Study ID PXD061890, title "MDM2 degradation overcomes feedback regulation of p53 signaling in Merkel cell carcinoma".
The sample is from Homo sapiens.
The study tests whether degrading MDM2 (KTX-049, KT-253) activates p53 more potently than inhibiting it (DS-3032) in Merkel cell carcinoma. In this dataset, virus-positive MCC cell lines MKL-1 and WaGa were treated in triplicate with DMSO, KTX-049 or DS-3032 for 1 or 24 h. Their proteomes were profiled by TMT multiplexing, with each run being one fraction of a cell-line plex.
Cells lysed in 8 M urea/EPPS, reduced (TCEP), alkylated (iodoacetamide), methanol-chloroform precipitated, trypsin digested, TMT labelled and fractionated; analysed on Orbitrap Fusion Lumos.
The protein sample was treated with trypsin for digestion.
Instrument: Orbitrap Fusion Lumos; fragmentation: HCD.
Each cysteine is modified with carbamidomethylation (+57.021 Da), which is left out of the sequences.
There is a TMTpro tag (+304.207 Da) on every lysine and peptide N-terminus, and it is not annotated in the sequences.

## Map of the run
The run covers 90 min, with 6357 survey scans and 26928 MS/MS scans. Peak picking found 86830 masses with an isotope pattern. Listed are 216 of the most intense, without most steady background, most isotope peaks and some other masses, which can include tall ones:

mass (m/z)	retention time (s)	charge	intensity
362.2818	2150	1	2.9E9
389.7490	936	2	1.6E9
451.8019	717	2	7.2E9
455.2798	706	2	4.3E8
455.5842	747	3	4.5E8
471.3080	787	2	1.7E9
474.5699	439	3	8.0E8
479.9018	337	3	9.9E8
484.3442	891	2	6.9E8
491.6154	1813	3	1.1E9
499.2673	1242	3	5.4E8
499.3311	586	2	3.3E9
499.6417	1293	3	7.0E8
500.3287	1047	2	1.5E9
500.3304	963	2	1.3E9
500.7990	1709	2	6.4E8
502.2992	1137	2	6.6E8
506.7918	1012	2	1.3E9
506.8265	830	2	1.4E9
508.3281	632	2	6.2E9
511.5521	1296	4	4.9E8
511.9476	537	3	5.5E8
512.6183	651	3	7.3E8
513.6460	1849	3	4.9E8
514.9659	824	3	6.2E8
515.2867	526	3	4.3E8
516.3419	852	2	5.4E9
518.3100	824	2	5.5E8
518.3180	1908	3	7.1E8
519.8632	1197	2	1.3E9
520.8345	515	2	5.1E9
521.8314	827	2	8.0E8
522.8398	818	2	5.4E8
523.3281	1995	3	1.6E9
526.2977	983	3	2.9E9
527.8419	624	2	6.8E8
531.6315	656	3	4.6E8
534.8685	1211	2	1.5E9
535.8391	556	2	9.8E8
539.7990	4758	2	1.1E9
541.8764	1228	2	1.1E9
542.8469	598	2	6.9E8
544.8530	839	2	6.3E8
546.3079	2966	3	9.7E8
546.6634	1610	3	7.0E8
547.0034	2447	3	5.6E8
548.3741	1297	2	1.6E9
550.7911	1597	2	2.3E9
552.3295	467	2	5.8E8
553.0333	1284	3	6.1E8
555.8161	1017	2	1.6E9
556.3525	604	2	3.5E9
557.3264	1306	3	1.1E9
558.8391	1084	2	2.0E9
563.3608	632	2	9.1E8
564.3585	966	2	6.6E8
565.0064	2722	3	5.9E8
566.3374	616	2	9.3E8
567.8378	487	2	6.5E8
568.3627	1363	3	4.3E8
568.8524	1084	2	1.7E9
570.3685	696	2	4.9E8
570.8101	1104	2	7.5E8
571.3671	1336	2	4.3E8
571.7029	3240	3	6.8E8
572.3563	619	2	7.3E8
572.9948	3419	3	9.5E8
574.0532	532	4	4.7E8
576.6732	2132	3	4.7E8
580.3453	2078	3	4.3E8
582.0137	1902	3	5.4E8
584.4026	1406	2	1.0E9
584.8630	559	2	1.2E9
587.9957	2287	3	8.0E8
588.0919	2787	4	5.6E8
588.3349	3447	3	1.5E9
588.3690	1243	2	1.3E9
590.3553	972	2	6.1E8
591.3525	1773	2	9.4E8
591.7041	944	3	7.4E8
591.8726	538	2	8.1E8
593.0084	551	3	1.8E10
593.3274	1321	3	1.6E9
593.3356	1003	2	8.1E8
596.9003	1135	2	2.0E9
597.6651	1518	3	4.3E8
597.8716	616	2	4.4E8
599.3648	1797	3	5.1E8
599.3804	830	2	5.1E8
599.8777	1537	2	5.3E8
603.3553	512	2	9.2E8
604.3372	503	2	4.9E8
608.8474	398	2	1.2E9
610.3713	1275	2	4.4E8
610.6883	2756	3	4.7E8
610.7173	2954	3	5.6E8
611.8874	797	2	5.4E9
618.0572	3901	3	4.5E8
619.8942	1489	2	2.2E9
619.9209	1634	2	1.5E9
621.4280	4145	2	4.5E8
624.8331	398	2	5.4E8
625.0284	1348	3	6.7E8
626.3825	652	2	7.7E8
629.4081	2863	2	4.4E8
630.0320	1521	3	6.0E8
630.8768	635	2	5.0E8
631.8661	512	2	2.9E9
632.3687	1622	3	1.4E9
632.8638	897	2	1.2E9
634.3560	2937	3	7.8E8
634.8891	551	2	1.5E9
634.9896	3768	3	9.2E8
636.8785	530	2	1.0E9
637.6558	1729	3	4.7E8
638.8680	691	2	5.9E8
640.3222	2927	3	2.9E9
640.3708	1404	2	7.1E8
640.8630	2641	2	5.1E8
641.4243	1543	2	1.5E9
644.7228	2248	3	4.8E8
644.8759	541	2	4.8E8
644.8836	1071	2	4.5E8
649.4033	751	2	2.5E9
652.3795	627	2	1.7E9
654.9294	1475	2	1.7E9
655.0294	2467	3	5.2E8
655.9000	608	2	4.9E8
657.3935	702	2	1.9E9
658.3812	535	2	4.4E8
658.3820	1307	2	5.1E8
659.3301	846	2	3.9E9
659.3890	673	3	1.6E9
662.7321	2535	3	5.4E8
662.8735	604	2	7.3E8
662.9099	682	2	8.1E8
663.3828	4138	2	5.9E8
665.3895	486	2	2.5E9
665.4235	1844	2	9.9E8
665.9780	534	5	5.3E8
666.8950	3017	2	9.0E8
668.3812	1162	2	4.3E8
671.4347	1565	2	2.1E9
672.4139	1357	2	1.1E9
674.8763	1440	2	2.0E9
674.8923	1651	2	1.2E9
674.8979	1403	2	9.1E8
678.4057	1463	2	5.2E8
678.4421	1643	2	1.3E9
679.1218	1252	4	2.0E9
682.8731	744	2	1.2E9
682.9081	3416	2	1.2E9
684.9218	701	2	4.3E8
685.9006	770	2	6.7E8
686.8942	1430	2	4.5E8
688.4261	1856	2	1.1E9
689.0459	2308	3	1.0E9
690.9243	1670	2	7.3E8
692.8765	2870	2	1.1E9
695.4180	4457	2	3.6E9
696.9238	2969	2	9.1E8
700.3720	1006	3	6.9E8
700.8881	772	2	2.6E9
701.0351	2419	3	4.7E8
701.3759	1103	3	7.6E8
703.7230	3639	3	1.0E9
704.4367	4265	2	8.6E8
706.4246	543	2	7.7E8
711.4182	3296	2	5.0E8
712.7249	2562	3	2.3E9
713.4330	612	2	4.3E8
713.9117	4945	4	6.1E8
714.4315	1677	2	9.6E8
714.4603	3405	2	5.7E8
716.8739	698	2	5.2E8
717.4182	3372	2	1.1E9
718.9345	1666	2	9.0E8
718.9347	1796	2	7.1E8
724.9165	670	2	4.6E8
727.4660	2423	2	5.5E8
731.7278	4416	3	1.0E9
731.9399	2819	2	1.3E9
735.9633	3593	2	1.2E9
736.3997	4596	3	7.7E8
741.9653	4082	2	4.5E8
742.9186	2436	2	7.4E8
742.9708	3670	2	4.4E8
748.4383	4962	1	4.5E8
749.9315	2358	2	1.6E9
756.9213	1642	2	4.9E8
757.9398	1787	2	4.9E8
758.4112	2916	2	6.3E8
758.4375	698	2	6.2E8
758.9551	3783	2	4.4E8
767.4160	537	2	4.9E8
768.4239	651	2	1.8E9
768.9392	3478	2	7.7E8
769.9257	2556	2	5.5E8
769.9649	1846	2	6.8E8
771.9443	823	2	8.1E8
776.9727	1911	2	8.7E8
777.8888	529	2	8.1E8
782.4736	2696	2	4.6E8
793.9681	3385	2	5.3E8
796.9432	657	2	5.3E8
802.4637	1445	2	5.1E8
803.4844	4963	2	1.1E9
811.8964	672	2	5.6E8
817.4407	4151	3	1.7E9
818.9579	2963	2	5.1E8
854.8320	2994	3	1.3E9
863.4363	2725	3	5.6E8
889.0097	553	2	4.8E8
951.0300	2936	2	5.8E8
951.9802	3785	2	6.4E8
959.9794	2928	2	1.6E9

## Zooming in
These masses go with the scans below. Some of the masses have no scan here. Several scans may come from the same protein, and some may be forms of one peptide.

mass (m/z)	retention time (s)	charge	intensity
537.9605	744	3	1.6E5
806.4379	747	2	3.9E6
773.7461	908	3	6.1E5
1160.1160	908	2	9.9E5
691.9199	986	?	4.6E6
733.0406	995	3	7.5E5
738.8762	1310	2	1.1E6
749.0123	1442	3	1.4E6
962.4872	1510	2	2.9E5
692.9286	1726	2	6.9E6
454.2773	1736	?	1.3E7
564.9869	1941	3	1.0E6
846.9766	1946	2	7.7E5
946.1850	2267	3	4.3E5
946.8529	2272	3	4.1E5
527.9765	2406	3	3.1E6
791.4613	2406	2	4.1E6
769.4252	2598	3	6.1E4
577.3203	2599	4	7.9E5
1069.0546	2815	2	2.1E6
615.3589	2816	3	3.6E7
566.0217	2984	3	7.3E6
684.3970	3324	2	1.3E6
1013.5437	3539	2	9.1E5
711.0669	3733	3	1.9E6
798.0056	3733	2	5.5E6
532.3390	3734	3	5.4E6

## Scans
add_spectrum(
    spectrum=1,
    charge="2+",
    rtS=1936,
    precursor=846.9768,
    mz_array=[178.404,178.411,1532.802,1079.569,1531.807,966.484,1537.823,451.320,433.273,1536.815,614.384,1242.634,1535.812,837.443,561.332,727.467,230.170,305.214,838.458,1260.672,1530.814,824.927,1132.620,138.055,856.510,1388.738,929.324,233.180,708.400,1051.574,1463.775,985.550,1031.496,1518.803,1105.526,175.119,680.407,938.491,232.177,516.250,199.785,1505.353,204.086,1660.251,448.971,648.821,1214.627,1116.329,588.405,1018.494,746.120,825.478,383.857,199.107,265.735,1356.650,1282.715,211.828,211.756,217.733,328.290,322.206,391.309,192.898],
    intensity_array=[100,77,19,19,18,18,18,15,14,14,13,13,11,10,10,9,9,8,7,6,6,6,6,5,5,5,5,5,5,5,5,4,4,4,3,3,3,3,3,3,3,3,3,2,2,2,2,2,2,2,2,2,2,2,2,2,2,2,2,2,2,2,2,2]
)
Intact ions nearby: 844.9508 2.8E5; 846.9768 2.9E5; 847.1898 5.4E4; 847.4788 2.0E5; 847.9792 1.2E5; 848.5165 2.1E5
Top candidate: QQFEELYK [very strong, 99%]
Protein: Nucleoporin NUP188 (NUP188, Q5SRE5)
Explained peaks:
- whole tag, 305.214
- b1, 433.273
- y1, 451.320
- b2, 561.332
- y2, 614.384
- a3, 680.407
- b3, 708.400
- y3, 727.467
- b4, 837.443
- precursor-17^2, 838.458
- y4, 856.510
- a5, 938.491
- b5, 966.484
- y5, 985.550
- a6, 1051.574
- b6, 1079.569
- y6, 1132.620
- b7, 1242.634
- y7, 1260.672

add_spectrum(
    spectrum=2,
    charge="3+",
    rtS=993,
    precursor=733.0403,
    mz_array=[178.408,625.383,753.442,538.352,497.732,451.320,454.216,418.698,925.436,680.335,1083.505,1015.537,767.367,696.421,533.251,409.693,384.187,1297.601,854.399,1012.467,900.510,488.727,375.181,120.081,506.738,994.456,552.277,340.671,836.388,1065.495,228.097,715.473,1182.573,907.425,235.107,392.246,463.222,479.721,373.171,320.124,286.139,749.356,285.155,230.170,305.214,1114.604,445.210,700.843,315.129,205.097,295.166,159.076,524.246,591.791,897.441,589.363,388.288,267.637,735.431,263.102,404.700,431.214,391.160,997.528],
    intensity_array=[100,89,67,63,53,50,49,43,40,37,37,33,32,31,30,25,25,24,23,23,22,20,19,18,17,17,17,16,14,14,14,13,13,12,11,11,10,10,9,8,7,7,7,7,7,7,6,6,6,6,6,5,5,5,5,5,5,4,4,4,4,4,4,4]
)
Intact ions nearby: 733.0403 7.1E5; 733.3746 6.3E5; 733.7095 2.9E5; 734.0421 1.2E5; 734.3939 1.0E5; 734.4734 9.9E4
Top candidate: SCQSSASAVDFGASSK [very strong, 99%]
Protein: DBF4-type zinc finger-containing protein 2 (ZDBF2, Q9HCK1)
Explained peaks:
- imm. F, 120.081
- internal SA, 159.076
- internal FG, 205.097
- internal DF-28, 235.107
- internal DF, 263.102
- internal AVD, 286.139
- whole tag, 305.214
- internal DFG, 320.124
- internal SAVD, 373.171
- internal DFGA, 391.160
- b1, 392.246
- y1, 451.320
- y2, 538.352
- b2, 552.277
- y3, 625.383
- b3, 680.335
- y4, 696.421
- y5-18, 735.431
- b4-18, 749.356
- y5, 753.442
- b4, 767.367
- b5-18, 836.388
- b5, 854.399
- a6, 897.441
- y6, 900.510
- b6-18, 907.425
- b6, 925.436
- b7-18, 994.456
- y7-18, 997.528
- b7, 1012.467
- y7, 1015.537
- b8-18, 1065.495
- b8, 1083.505
- y8, 1114.604
- b9, 1182.573
- b10, 1297.601

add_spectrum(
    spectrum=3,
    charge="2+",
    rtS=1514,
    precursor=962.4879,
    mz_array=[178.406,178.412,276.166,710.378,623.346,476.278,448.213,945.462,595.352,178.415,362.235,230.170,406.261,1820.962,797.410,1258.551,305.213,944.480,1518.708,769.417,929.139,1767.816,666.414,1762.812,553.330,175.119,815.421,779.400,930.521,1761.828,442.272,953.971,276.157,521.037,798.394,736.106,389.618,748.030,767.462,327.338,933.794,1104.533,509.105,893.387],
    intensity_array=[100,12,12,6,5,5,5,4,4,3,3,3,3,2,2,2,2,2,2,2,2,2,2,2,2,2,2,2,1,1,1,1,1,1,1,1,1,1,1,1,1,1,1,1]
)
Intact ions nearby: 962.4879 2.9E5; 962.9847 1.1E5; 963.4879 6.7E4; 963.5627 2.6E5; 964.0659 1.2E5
Top candidate: TFITYTTQTDGDTR [very strong, 99%]
Protein: NF-X1-type zinc finger protein NFXL1 (NFXL1, Q6ZNB6)
Explained peaks:
- y1, 175.119
- y2, 276.166
- whole tag, 305.213
- b1, 406.261
- y4, 448.213
- b2, 553.330
- b3, 666.414
- b4, 767.462
- y8, 893.387
- b5, 930.521
- precursor-17^2, 953.971
- y11, 1258.551
- y13, 1518.708

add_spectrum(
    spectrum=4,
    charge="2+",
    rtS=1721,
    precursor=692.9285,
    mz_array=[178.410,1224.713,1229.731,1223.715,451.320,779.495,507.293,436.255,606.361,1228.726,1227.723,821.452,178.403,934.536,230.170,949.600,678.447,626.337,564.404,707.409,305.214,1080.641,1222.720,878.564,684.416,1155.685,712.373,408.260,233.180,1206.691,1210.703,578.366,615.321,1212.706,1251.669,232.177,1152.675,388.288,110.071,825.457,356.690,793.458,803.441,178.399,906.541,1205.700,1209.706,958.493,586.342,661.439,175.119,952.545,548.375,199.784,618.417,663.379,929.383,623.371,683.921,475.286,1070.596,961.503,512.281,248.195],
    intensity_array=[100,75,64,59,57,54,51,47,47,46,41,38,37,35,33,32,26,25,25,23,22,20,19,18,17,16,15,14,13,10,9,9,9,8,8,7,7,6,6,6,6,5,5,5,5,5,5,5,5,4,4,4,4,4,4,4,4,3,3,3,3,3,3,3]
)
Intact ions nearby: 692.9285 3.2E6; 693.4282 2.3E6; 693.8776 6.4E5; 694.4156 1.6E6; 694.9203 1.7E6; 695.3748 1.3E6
Top candidate: MAVTNLK [very strong, 99%]
Protein: Exocyst complex component 2 (EXOC2, Q96KP1)
Explained peaks:
- whole tag, 305.214
- a1, 408.260
- b1, 436.255
- y1, 451.320
- b2, 507.293
- y2, 564.404
- a3, 578.366
- b3, 606.361
- y3, 678.447
- precursor-18^2, 683.921
- precursor-17^2, 684.416
- b4, 707.409
- y4, 779.495
- a5, 793.458
- b5-18, 803.441
- b5, 821.452
- y5, 878.564
- a6, 906.541
- b6, 934.536
- y6, 949.600

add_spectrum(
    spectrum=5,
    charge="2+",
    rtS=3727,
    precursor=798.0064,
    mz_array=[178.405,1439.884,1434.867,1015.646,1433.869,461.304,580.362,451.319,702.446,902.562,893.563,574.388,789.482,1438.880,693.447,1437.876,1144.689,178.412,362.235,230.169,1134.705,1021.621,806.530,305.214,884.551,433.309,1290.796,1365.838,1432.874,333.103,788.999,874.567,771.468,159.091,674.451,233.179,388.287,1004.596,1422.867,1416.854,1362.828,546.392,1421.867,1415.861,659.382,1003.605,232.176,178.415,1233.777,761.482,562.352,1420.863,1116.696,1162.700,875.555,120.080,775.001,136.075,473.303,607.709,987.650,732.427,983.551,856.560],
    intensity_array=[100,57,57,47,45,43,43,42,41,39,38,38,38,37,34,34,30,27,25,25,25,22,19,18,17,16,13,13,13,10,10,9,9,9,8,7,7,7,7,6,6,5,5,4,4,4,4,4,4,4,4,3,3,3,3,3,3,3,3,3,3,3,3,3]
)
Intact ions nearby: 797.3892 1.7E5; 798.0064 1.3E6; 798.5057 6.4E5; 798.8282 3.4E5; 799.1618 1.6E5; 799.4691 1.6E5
Top candidate: GVLQSLIEK [very strong, 99%]
Protein: Protein strawberry notch homolog 1 (SBNO1, A3KN83)
Explained peaks:
- whole tag, 305.214
- b1, 362.235
- a2, 433.309
- y1, 451.319
- b2, 461.304
- a3, 546.392
- y2-18, 562.352
- b3, 574.388
- y2, 580.362
- a4, 674.451
- y3, 693.447
- b4, 702.446
- a5, 761.482
- b5-18, 771.468
- precursor-18^2, 788.999
- b5, 789.482
- y4, 806.530
- a6, 874.567
- y5-18, 875.555
- b6-18, 884.551
- y5, 893.563
- b6, 902.562
- a7, 987.650
- y6-18, 1003.605
- y6-17, 1004.596
- b7, 1015.646
- y6, 1021.621
- y7-18, 1116.696
- y7, 1134.705
- b8, 1144.689
- y8, 1233.777

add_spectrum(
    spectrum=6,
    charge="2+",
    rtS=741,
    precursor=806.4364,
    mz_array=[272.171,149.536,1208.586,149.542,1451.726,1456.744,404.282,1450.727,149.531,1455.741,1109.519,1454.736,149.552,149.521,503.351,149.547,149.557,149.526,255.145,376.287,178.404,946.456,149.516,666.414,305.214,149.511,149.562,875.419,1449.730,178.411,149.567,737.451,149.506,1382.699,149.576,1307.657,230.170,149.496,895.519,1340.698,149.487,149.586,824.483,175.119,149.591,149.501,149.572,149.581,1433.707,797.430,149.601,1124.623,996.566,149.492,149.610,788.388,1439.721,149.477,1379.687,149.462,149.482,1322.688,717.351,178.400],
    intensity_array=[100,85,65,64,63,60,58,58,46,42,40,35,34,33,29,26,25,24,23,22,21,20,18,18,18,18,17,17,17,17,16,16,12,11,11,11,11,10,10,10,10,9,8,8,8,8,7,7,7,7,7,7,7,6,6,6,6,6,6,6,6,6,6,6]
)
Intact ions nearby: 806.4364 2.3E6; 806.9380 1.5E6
Top candidate: VVYASATGASEPR [very strong, 99%]
Protein: Protein strawberry notch homolog 1 (SBNO1, A3KN83) (or a close relative)
Explained peaks:
- y1, 175.119
- y2-17, 255.145
- y2, 272.171
- whole tag, 305.214
- a1, 376.287
- b1, 404.282
- b2, 503.351
- b3, 666.414
- y7, 717.351
- b4, 737.451
- y8, 788.388
- precursor-18^2, 797.430
- b5, 824.483
- y9, 875.419
- b6, 895.519
- y10, 946.456
- b7, 996.566
- y11, 1109.519
- b9, 1124.623
- y12, 1208.586
- b11-18, 1322.688
- b11, 1340.698

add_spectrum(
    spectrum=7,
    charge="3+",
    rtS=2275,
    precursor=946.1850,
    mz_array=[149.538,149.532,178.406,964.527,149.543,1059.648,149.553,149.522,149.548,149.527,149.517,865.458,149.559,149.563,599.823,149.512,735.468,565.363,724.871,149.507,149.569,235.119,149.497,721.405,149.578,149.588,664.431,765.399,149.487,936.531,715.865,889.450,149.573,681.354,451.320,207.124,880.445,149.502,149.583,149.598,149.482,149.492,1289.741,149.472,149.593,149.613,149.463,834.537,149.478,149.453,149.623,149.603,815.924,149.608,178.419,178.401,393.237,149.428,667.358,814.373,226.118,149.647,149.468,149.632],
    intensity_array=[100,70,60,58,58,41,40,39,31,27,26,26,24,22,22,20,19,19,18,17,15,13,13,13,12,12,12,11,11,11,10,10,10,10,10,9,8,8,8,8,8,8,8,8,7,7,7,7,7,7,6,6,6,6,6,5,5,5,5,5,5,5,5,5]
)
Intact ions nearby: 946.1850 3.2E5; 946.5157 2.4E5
Top candidate: TSLDSGVPHYSVTEPQVAVNK [very strong, 99%]
Protein: DBF4-type zinc finger-containing protein 2 (ZDBF2, Q9HCK1)
Explained peaks:
- y1, 451.320
- y2, 565.363
- b9^2, 599.823
- y3, 664.431
- b10^2, 681.354
- b11-18^2, 715.865
- b4, 721.405
- b11^2, 724.871
- y4, 735.468
- b12-18^2, 765.399
- b13-18^2, 815.924
- y5, 834.537
- b6, 865.458
- b14-18^2, 880.445
- b14^2, 889.450
- a7, 936.531
- b7, 964.527
- y7, 1059.648
- y9, 1289.741

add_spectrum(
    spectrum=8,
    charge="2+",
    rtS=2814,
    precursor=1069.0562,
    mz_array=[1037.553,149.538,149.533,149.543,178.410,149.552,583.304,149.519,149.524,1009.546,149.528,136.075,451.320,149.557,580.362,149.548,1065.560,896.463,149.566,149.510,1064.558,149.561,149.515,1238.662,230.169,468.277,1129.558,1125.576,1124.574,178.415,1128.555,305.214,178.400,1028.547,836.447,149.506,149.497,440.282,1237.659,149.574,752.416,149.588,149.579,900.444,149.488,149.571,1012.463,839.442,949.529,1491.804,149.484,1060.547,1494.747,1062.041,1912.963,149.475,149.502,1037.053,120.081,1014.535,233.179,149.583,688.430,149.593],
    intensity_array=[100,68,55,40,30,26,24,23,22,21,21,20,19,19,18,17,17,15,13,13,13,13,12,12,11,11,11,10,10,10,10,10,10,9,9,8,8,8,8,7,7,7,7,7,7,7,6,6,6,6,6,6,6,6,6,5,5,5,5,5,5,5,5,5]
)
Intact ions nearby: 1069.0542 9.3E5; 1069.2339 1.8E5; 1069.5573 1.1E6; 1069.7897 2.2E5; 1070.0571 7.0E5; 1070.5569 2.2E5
Top candidate: YDM(ox)GILDLGSGDEK [very strong, 99%]
Protein: Protein strawberry notch homolog 1 (SBNO1, A3KN83)
Explained peaks:
- imm. Y, 136.075
- whole tag, 305.214
- a1, 440.282
- y1, 451.320
- b1, 468.277
- y2, 580.362
- b2, 583.304
- y4, 752.416
- b5-64, 836.447
- y5, 839.442
- y6, 896.463
- b5, 900.444
- b6-64, 949.529
- y7, 1009.546
- precursor-64^2, 1037.053
- precursor-17^2, 1060.547
- b7-64, 1064.558
- b7-64 13C, 1065.560
- y8, 1124.574
- y8 13C, 1125.576
- b7, 1128.555
- b7 13C, 1129.558
- y9, 1237.659

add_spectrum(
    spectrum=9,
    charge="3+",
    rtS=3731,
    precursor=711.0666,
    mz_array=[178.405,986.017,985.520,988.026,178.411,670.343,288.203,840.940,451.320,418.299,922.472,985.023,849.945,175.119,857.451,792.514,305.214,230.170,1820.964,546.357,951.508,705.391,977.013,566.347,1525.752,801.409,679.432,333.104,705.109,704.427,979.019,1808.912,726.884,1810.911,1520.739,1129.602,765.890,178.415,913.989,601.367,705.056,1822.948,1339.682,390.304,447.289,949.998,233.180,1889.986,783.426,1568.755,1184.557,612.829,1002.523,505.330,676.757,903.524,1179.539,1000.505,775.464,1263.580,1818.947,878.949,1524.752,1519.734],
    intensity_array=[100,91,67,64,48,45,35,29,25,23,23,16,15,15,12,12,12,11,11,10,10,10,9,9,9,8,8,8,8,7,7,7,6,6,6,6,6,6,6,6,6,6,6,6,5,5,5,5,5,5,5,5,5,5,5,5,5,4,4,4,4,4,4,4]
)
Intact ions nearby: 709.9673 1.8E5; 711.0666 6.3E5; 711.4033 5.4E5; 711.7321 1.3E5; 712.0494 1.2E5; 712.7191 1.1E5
Top candidate: LSAQAQVAEDILDK with a sodium ion in place of a proton (+21.982 Da); the site is not settled [strong, 90%]
Protein: GTPase-activating protein and VPS9 domain-containing protein 1 (GAPVD1, Q14C86)
Explained peaks:
- whole tag, 305.214
- a1, 390.304
- b1, 418.299
- y1, 451.320
- b2, 505.330
- y2, 566.347
- y3, 679.432
- b4, 704.427
- precursor-17^3, 705.391
- b5, 775.464
- y4, 792.514
- y13^2, 857.451
- b6, 903.524
- y7, 1129.602
- b10, 1339.682

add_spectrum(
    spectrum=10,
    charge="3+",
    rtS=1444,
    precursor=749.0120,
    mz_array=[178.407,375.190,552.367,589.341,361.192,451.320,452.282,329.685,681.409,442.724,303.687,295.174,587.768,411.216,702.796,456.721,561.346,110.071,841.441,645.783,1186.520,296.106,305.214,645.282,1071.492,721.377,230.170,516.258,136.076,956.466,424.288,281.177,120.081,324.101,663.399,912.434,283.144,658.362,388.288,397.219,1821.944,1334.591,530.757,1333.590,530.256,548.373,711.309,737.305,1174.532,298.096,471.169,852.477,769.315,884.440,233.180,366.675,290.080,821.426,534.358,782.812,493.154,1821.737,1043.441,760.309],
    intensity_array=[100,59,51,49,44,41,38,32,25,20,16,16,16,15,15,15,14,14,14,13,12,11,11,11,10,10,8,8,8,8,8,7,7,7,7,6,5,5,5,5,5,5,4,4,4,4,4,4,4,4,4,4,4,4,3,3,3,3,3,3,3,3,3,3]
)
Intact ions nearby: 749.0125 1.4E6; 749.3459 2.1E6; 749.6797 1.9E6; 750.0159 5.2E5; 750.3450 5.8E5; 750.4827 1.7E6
Top candidate: FHCYFDDDCETK [very strong, 99%]
Protein: DBF4-type zinc finger-containing protein 2 (ZDBF2, Q9HCK1)
Explained peaks:
- imm. H, 110.071
- imm. F, 120.081
- imm. Y, 136.076
- internal CE, 290.080
- b2^2, 295.174
- internal CY-28, 296.106
- internal HC, 298.096
- whole tag, 305.214
- internal CY, 324.101
- b3^2, 375.190
- a1, 424.288
- y1, 451.320
- b1, 452.282
- b4^2, 456.721
- internal CYF, 471.169
- internal FDDD, 493.154
- b5^2, 530.256
- b5^2 13C, 530.757
- y2-18, 534.358
- y2, 552.367
- a2, 561.346
- b6^2, 587.768
- b2, 589.341
- b7^2, 645.282
- b7^2 13C, 645.783
- y3-18, 663.399
- y3, 681.409
- b8^2, 702.796
- a3, 721.377
- b9^2, 782.812
- y4, 841.441
- a4, 884.440
- b4, 912.434
- y5, 956.466
- y6, 1071.492
- b6, 1174.532
- y7, 1186.520
- y8, 1333.590
- y8 13C, 1334.591

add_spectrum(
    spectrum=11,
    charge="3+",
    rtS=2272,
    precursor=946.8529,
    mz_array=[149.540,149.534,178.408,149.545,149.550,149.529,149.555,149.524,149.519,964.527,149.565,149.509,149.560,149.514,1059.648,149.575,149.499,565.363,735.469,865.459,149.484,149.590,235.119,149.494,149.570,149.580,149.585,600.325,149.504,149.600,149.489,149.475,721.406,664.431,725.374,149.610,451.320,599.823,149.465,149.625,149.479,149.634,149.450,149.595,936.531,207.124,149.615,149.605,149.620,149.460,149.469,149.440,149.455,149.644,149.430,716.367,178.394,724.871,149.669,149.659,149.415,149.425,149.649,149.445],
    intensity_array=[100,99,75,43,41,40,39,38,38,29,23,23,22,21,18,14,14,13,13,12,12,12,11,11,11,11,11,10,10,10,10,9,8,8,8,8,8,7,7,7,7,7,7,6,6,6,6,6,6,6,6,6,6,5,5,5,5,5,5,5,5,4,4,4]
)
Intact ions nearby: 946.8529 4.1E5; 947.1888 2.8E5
Top candidate: TSLDSGVPHYSVTEPQVAVNK selected as M+2 [strong, 90%]
Protein: DBF4-type zinc finger-containing protein 2 (ZDBF2, Q9HCK1)
Explained peaks:
- y1, 451.320
- y2, 565.363
- b9^2, 599.823
- b9^2 13C, 600.325
- y3, 664.431
- b4, 721.406
- b11^2, 724.871
- b11^2 13C, 725.374
- y4, 735.469
- b6, 865.459
- a7, 936.531
- b7, 964.527
- y7, 1059.648

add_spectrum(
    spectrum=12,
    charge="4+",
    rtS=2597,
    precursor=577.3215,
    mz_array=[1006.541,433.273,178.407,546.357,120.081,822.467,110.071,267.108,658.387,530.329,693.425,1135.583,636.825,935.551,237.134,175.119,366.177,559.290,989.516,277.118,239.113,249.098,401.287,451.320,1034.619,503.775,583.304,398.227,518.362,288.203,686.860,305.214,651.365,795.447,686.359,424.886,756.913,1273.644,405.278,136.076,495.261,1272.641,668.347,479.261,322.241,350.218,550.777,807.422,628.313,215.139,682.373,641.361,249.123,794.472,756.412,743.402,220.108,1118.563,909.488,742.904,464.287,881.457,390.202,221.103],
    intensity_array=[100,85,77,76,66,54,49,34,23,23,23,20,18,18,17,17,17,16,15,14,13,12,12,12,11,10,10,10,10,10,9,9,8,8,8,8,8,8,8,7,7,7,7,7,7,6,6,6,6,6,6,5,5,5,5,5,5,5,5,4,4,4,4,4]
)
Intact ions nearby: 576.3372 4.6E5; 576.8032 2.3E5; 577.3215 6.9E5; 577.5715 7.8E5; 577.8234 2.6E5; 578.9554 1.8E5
Top candidate: QIFEIVHEPNHQEILR [very strong, 99%]
Protein: Lysosomal-trafficking regulator (LYST, Q99698)
Explained peaks:
- imm. H, 110.071
- imm. F, 120.081
- y1, 175.119
- internal VH, 237.134
- internal HE-28, 239.113
- internal HE-18, 249.098
- internal FE-28, 249.123
- internal HE, 267.108
- internal FE, 277.118
- y2, 288.203
- whole tag, 305.214
- internal IVH, 350.218
- internal VHE, 366.177
- internal IFE, 390.202
- y6^2, 398.227
- y3, 401.287
- a1, 405.278
- y10^3, 424.886
- b1, 433.273
- internal EIVH, 479.261
- y8-17^2, 495.261
- y8^2, 503.775
- a2, 518.362
- y4, 530.329
- b2, 546.357
- y9-18^2, 559.290
- y10-17^2, 628.313
- y10^2, 636.825
- y5-17, 641.361
- y5, 658.387
- y11^2, 686.359
- y11^2 13C, 686.860
- b3, 693.425
- y12^2, 742.904
- y12^2 13C, 743.402
- b10^2, 756.412
- b10^2 13C, 756.913
- a4, 794.472
- y6, 795.447
- y13^2, 807.422
- b4, 822.467
- y7, 909.488
- b5, 935.551
- y8-17, 989.516
- y8, 1006.541
- b6, 1034.619
- y9-17, 1118.563
- y9, 1135.583
- y10, 1272.641
- y10 13C, 1273.644

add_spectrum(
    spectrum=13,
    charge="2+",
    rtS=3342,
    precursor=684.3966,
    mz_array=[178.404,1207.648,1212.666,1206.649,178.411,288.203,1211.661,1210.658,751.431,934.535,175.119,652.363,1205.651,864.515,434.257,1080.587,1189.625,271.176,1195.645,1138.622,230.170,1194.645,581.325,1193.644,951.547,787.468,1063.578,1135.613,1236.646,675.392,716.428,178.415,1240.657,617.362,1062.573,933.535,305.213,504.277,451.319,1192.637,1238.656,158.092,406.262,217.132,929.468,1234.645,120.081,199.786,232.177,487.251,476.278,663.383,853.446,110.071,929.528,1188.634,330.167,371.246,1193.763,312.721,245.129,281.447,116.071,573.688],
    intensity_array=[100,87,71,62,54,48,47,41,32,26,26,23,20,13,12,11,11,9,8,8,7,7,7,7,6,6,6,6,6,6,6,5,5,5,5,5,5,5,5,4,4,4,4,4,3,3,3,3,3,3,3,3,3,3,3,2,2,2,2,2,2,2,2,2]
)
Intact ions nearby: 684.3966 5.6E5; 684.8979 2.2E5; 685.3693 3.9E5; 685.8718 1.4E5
Top candidate: EFAVLSELR [very strong, 99%]
Protein: Ral guanine nucleotide dissociation stimulator-like 2 (RGL2, O15211)
Explained peaks:
- imm. F, 120.081
- y1-17, 158.092
- y1, 175.119
- y2-17, 271.176
- y2, 288.203
- whole tag, 305.213
- internal LSE, 330.167
- a1, 406.262
- b1, 434.257
- y4-17, 487.251
- y4, 504.277
- b2, 581.325
- y5, 617.362
- b3, 652.363
- precursor-18^2, 675.392
- y6, 716.428
- b4, 751.431
- y7, 787.468
- b5, 864.515
- b6-18, 933.535
- y8, 934.535
- b6, 951.547
- b7-18, 1062.573
- b7-18 13C, 1063.578
- b7, 1080.587

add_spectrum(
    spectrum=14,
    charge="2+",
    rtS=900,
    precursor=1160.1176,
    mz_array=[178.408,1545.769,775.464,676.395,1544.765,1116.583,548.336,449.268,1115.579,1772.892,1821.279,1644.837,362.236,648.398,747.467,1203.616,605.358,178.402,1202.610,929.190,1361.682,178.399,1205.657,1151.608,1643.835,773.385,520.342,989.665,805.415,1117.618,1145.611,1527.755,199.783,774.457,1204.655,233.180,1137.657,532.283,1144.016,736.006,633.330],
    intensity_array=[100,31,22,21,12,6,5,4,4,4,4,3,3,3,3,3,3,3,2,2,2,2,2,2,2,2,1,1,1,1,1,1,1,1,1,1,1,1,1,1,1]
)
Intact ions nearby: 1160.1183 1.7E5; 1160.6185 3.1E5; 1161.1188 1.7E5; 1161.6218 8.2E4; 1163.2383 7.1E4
Top candidate: GSVGAVPSGTSPGGVATTAAAGSR [strong, 90%]
Protein: NF-X1-type zinc finger protein NFXL1 (NFXL1, Q6ZNB6)
Explained peaks:
- b1, 362.236
- b2, 449.268
- a3, 520.342
- y6, 532.283
- b3, 548.336
- b4, 605.358
- y7, 633.330
- a5, 648.398
- b5, 676.395
- a6, 747.467
- b6, 775.464
- y9, 805.415
- y13, 1115.579
- b10, 1117.618
- precursor-17^2, 1151.608
- y14, 1202.610
- y14 13C, 1203.616
- b11, 1204.655
- y18, 1544.765
- y19, 1643.835

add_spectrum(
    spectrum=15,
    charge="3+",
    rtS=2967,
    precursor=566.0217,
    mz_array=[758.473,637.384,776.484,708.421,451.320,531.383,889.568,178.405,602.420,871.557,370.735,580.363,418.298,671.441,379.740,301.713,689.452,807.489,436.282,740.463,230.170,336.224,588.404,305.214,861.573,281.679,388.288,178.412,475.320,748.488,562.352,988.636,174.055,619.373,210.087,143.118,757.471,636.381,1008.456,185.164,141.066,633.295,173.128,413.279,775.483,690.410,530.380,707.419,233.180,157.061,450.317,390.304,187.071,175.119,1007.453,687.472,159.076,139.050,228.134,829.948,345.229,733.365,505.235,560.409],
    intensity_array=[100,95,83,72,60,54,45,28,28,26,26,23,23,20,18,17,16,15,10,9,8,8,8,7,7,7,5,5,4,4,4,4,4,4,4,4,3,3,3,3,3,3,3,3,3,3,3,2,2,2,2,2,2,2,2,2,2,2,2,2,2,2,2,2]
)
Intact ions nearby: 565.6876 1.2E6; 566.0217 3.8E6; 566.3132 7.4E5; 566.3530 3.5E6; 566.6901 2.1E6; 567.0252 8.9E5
Top candidate: LIASSLVAGEK [very strong, 99%]
Protein: GTPase-activating protein and VPS9 domain-containing protein 1 (GAPVD1, Q14C86)
Explained peaks:
- internal AS-18, 141.066
- internal AS, 159.076
- internal GE, 187.071
- internal VAG, 228.134
- y2-18^2, 281.679
- whole tag, 305.214
- a1, 390.304
- b1, 418.298
- y1, 451.320
- b2, 531.383
- y2-18, 562.352
- y2, 580.363
- b3, 602.420
- y3-18, 619.373
- y3, 637.384
- b4-18, 671.441
- b4, 689.452
- y4-18, 690.410
- y4, 708.421
- a5, 748.488
- b5-18, 758.473
- b5, 776.484
- y5, 807.489
- a6, 861.573
- b6-18, 871.557
- b6, 889.568
- b7, 988.636

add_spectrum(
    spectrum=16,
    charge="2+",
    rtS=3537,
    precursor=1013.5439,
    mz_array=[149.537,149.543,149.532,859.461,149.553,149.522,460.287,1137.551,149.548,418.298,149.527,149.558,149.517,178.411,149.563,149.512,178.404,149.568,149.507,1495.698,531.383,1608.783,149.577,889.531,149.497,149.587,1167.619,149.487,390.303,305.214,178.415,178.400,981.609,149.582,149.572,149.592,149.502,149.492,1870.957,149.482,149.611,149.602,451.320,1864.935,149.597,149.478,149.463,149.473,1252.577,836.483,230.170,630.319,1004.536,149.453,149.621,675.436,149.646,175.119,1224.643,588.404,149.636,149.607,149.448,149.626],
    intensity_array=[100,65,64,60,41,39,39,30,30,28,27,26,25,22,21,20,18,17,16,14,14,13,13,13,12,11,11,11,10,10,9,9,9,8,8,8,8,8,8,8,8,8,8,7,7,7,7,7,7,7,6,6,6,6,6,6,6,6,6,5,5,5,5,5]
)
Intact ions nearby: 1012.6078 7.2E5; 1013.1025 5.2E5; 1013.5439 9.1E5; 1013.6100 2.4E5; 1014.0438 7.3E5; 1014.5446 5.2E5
Top candidate: LLGSVDYDGINDAITR [very strong, 99%]
Protein: Phosphatidylinositol 4-phosphate 3-kinase C2 domain-containing subunit beta (PIK3C2B, O00750)
Explained peaks:
- y1, 175.119
- whole tag, 305.214
- a1, 390.303
- b1, 418.298
- y4, 460.287
- b2, 531.383
- b3, 588.404
- b4, 675.436
- y8, 859.461
- b6, 889.531
- precursor-18^2, 1004.536
- y10, 1137.551
- b8, 1167.619
- b9, 1224.643
- y11, 1252.577
- y14, 1495.698
- y15, 1608.783

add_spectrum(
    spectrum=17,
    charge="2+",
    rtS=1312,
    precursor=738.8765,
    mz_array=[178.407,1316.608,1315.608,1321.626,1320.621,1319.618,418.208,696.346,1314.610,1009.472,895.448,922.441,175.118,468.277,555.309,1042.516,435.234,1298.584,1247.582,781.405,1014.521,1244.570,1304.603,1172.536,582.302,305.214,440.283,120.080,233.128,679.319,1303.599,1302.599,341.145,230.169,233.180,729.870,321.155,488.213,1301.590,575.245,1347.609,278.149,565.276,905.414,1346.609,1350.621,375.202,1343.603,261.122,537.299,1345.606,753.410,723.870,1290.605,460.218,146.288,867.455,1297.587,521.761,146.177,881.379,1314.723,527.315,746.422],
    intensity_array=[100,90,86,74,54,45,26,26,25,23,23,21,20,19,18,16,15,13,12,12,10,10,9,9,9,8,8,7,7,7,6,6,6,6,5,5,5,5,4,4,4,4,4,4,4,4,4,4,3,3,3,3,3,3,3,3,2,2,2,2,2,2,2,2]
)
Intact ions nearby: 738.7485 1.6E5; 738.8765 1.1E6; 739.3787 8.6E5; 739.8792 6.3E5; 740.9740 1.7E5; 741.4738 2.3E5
Top candidate: YSPENFPYR [very strong, 99%]
Protein: Tubulin-specific chaperone cofactor E-like protein (TBCEL, Q5QJ74)
Explained peaks:
- imm. F, 120.080
- y1, 175.118
- whole tag, 305.214
- y2-17, 321.155
- internal PEN, 341.145
- y3-17, 418.208
- y3, 435.234
- a1, 440.283
- b1, 468.277
- internal PENF, 488.213
- a2, 527.315
- b2-18, 537.299
- b2, 555.309
- y4-17, 565.276
- y4, 582.302
- y5-17, 679.319
- y5, 696.346
- precursor-18^2, 729.870
- a4, 753.410
- b4, 781.405
- a5, 867.455
- b5, 895.448
- y7-17, 905.414
- y7, 922.441
- y8, 1009.472
- a6, 1014.521
- b6, 1042.516

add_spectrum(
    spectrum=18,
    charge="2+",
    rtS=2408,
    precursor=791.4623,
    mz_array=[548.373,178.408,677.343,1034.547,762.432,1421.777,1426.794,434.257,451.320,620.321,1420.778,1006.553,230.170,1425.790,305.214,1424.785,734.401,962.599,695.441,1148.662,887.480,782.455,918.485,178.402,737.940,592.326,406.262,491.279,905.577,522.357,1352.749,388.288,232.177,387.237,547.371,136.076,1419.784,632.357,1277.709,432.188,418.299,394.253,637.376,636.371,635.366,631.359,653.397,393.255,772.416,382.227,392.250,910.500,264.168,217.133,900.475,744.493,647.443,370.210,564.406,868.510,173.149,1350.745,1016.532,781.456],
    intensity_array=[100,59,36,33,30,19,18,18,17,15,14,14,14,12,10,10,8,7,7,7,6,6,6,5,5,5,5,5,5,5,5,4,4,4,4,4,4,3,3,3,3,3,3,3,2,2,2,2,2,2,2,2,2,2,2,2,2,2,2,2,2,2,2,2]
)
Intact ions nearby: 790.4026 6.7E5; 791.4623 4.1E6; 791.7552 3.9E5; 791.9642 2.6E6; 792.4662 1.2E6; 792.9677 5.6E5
Top candidate: EGEGLPFPK [very strong, 99%]
Protein: DBF4-type zinc finger-containing protein 2 (ZDBF2, Q9HCK1)
Explained peaks:
- whole tag, 305.214
- a1, 406.262
- b1, 434.257
- y1, 451.320
- b2, 491.279
- y2, 548.373
- a3, 592.326
- b3, 620.321
- b4, 677.343
- y3, 695.441
- b5-18, 772.416
- precursor-18^2, 782.455
- b6, 887.480
- y5, 905.577
- y6, 962.599
- a7, 1006.553
- b7-18, 1016.532
- b7, 1034.547
- y8, 1148.662

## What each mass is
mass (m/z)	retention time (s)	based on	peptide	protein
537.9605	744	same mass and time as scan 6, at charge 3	VVYASATGASEPR	SBNO1 (or a close relative)
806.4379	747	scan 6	VVYASATGASEPR	SBNO1 (or a close relative)
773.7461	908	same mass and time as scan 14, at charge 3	GSVGAVPSGTSPGGVATTAAAGSR	NFXL1
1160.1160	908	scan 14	GSVGAVPSGTSPGGVATTAAAGSR	NFXL1
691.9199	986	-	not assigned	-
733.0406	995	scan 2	SCQSSASAVDFGASSK	ZDBF2
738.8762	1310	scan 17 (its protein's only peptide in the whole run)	YSPENFPYR	TBCEL (rests on one peptide)
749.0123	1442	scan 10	FHCYFDDDCETK	ZDBF2
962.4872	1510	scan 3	TFITYTTQTDGDTR	NFXL1
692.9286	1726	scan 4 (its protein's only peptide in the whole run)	MAVTNLK	EXOC2 (rests on one peptide)
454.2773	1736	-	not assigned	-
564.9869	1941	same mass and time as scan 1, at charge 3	QQFEELYK	NUP188
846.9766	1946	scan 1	QQFEELYK	NUP188
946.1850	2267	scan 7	TSLDSGVPHYSVTEPQVAVNK	ZDBF2
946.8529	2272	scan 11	TSLDSGVPHYSVTEPQVAVNK selected as M+2	ZDBF2
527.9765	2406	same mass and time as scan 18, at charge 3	EGEGLPFPK	ZDBF2
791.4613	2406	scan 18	EGEGLPFPK	ZDBF2
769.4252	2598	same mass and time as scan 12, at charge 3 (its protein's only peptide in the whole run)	QIFEIVHEPNHQEILR	LYST (rests on one peptide)
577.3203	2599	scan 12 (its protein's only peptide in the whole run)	QIFEIVHEPNHQEILR	LYST (rests on one peptide)
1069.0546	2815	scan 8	YDM(ox)GILDLGSGDEK	SBNO1
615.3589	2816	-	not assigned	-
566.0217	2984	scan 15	LIASSLVAGEK	GAPVD1
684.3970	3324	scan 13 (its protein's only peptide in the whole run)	EFAVLSELR	RGL2 (rests on one peptide)
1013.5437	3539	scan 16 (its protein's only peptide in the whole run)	LLGSVDYDGINDAITR	PIK3C2B (rests on one peptide)
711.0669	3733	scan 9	LSAQAQVAEDILDK with a sodium ion in place of a proton (+21.982 Da); the site is not settled	GAPVD1
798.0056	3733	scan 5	GVLQSLIEK	SBNO1
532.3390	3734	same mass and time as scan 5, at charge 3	GVLQSLIEK	SBNO1

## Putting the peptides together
- Scans 2, 7, 10, 11 and 18: 4 peptides of DBF4-type zinc finger-containing protein 2 (ZDBF2, Q9HCK1). These scans cover residues 1000-1020, 1702-1717, 1855-1866 and 2021-2029 of its 2354 residues.
- Scans 3 and 14: 2 peptides of NF-X1-type zinc finger protein NFXL1 (NFXL1, Q6ZNB6). These scans cover residues 40-63 and 127-140 of its 911 residues.
- Scans 5, 6 and 8: 3 peptides of Protein strawberry notch homolog 1 (SBNO1, A3KN83). These scans cover residues 471-483, 659-667 and 1142-1155 of its 1393 residues. 1 of the peptides could also come from a close relative.
- Scans 9 and 15: 2 peptides of GTPase-activating protein and VPS9 domain-containing protein 1 (GAPVD1, Q14C86). These scans cover residues 109-119 and 1022-1035 of its 1478 residues.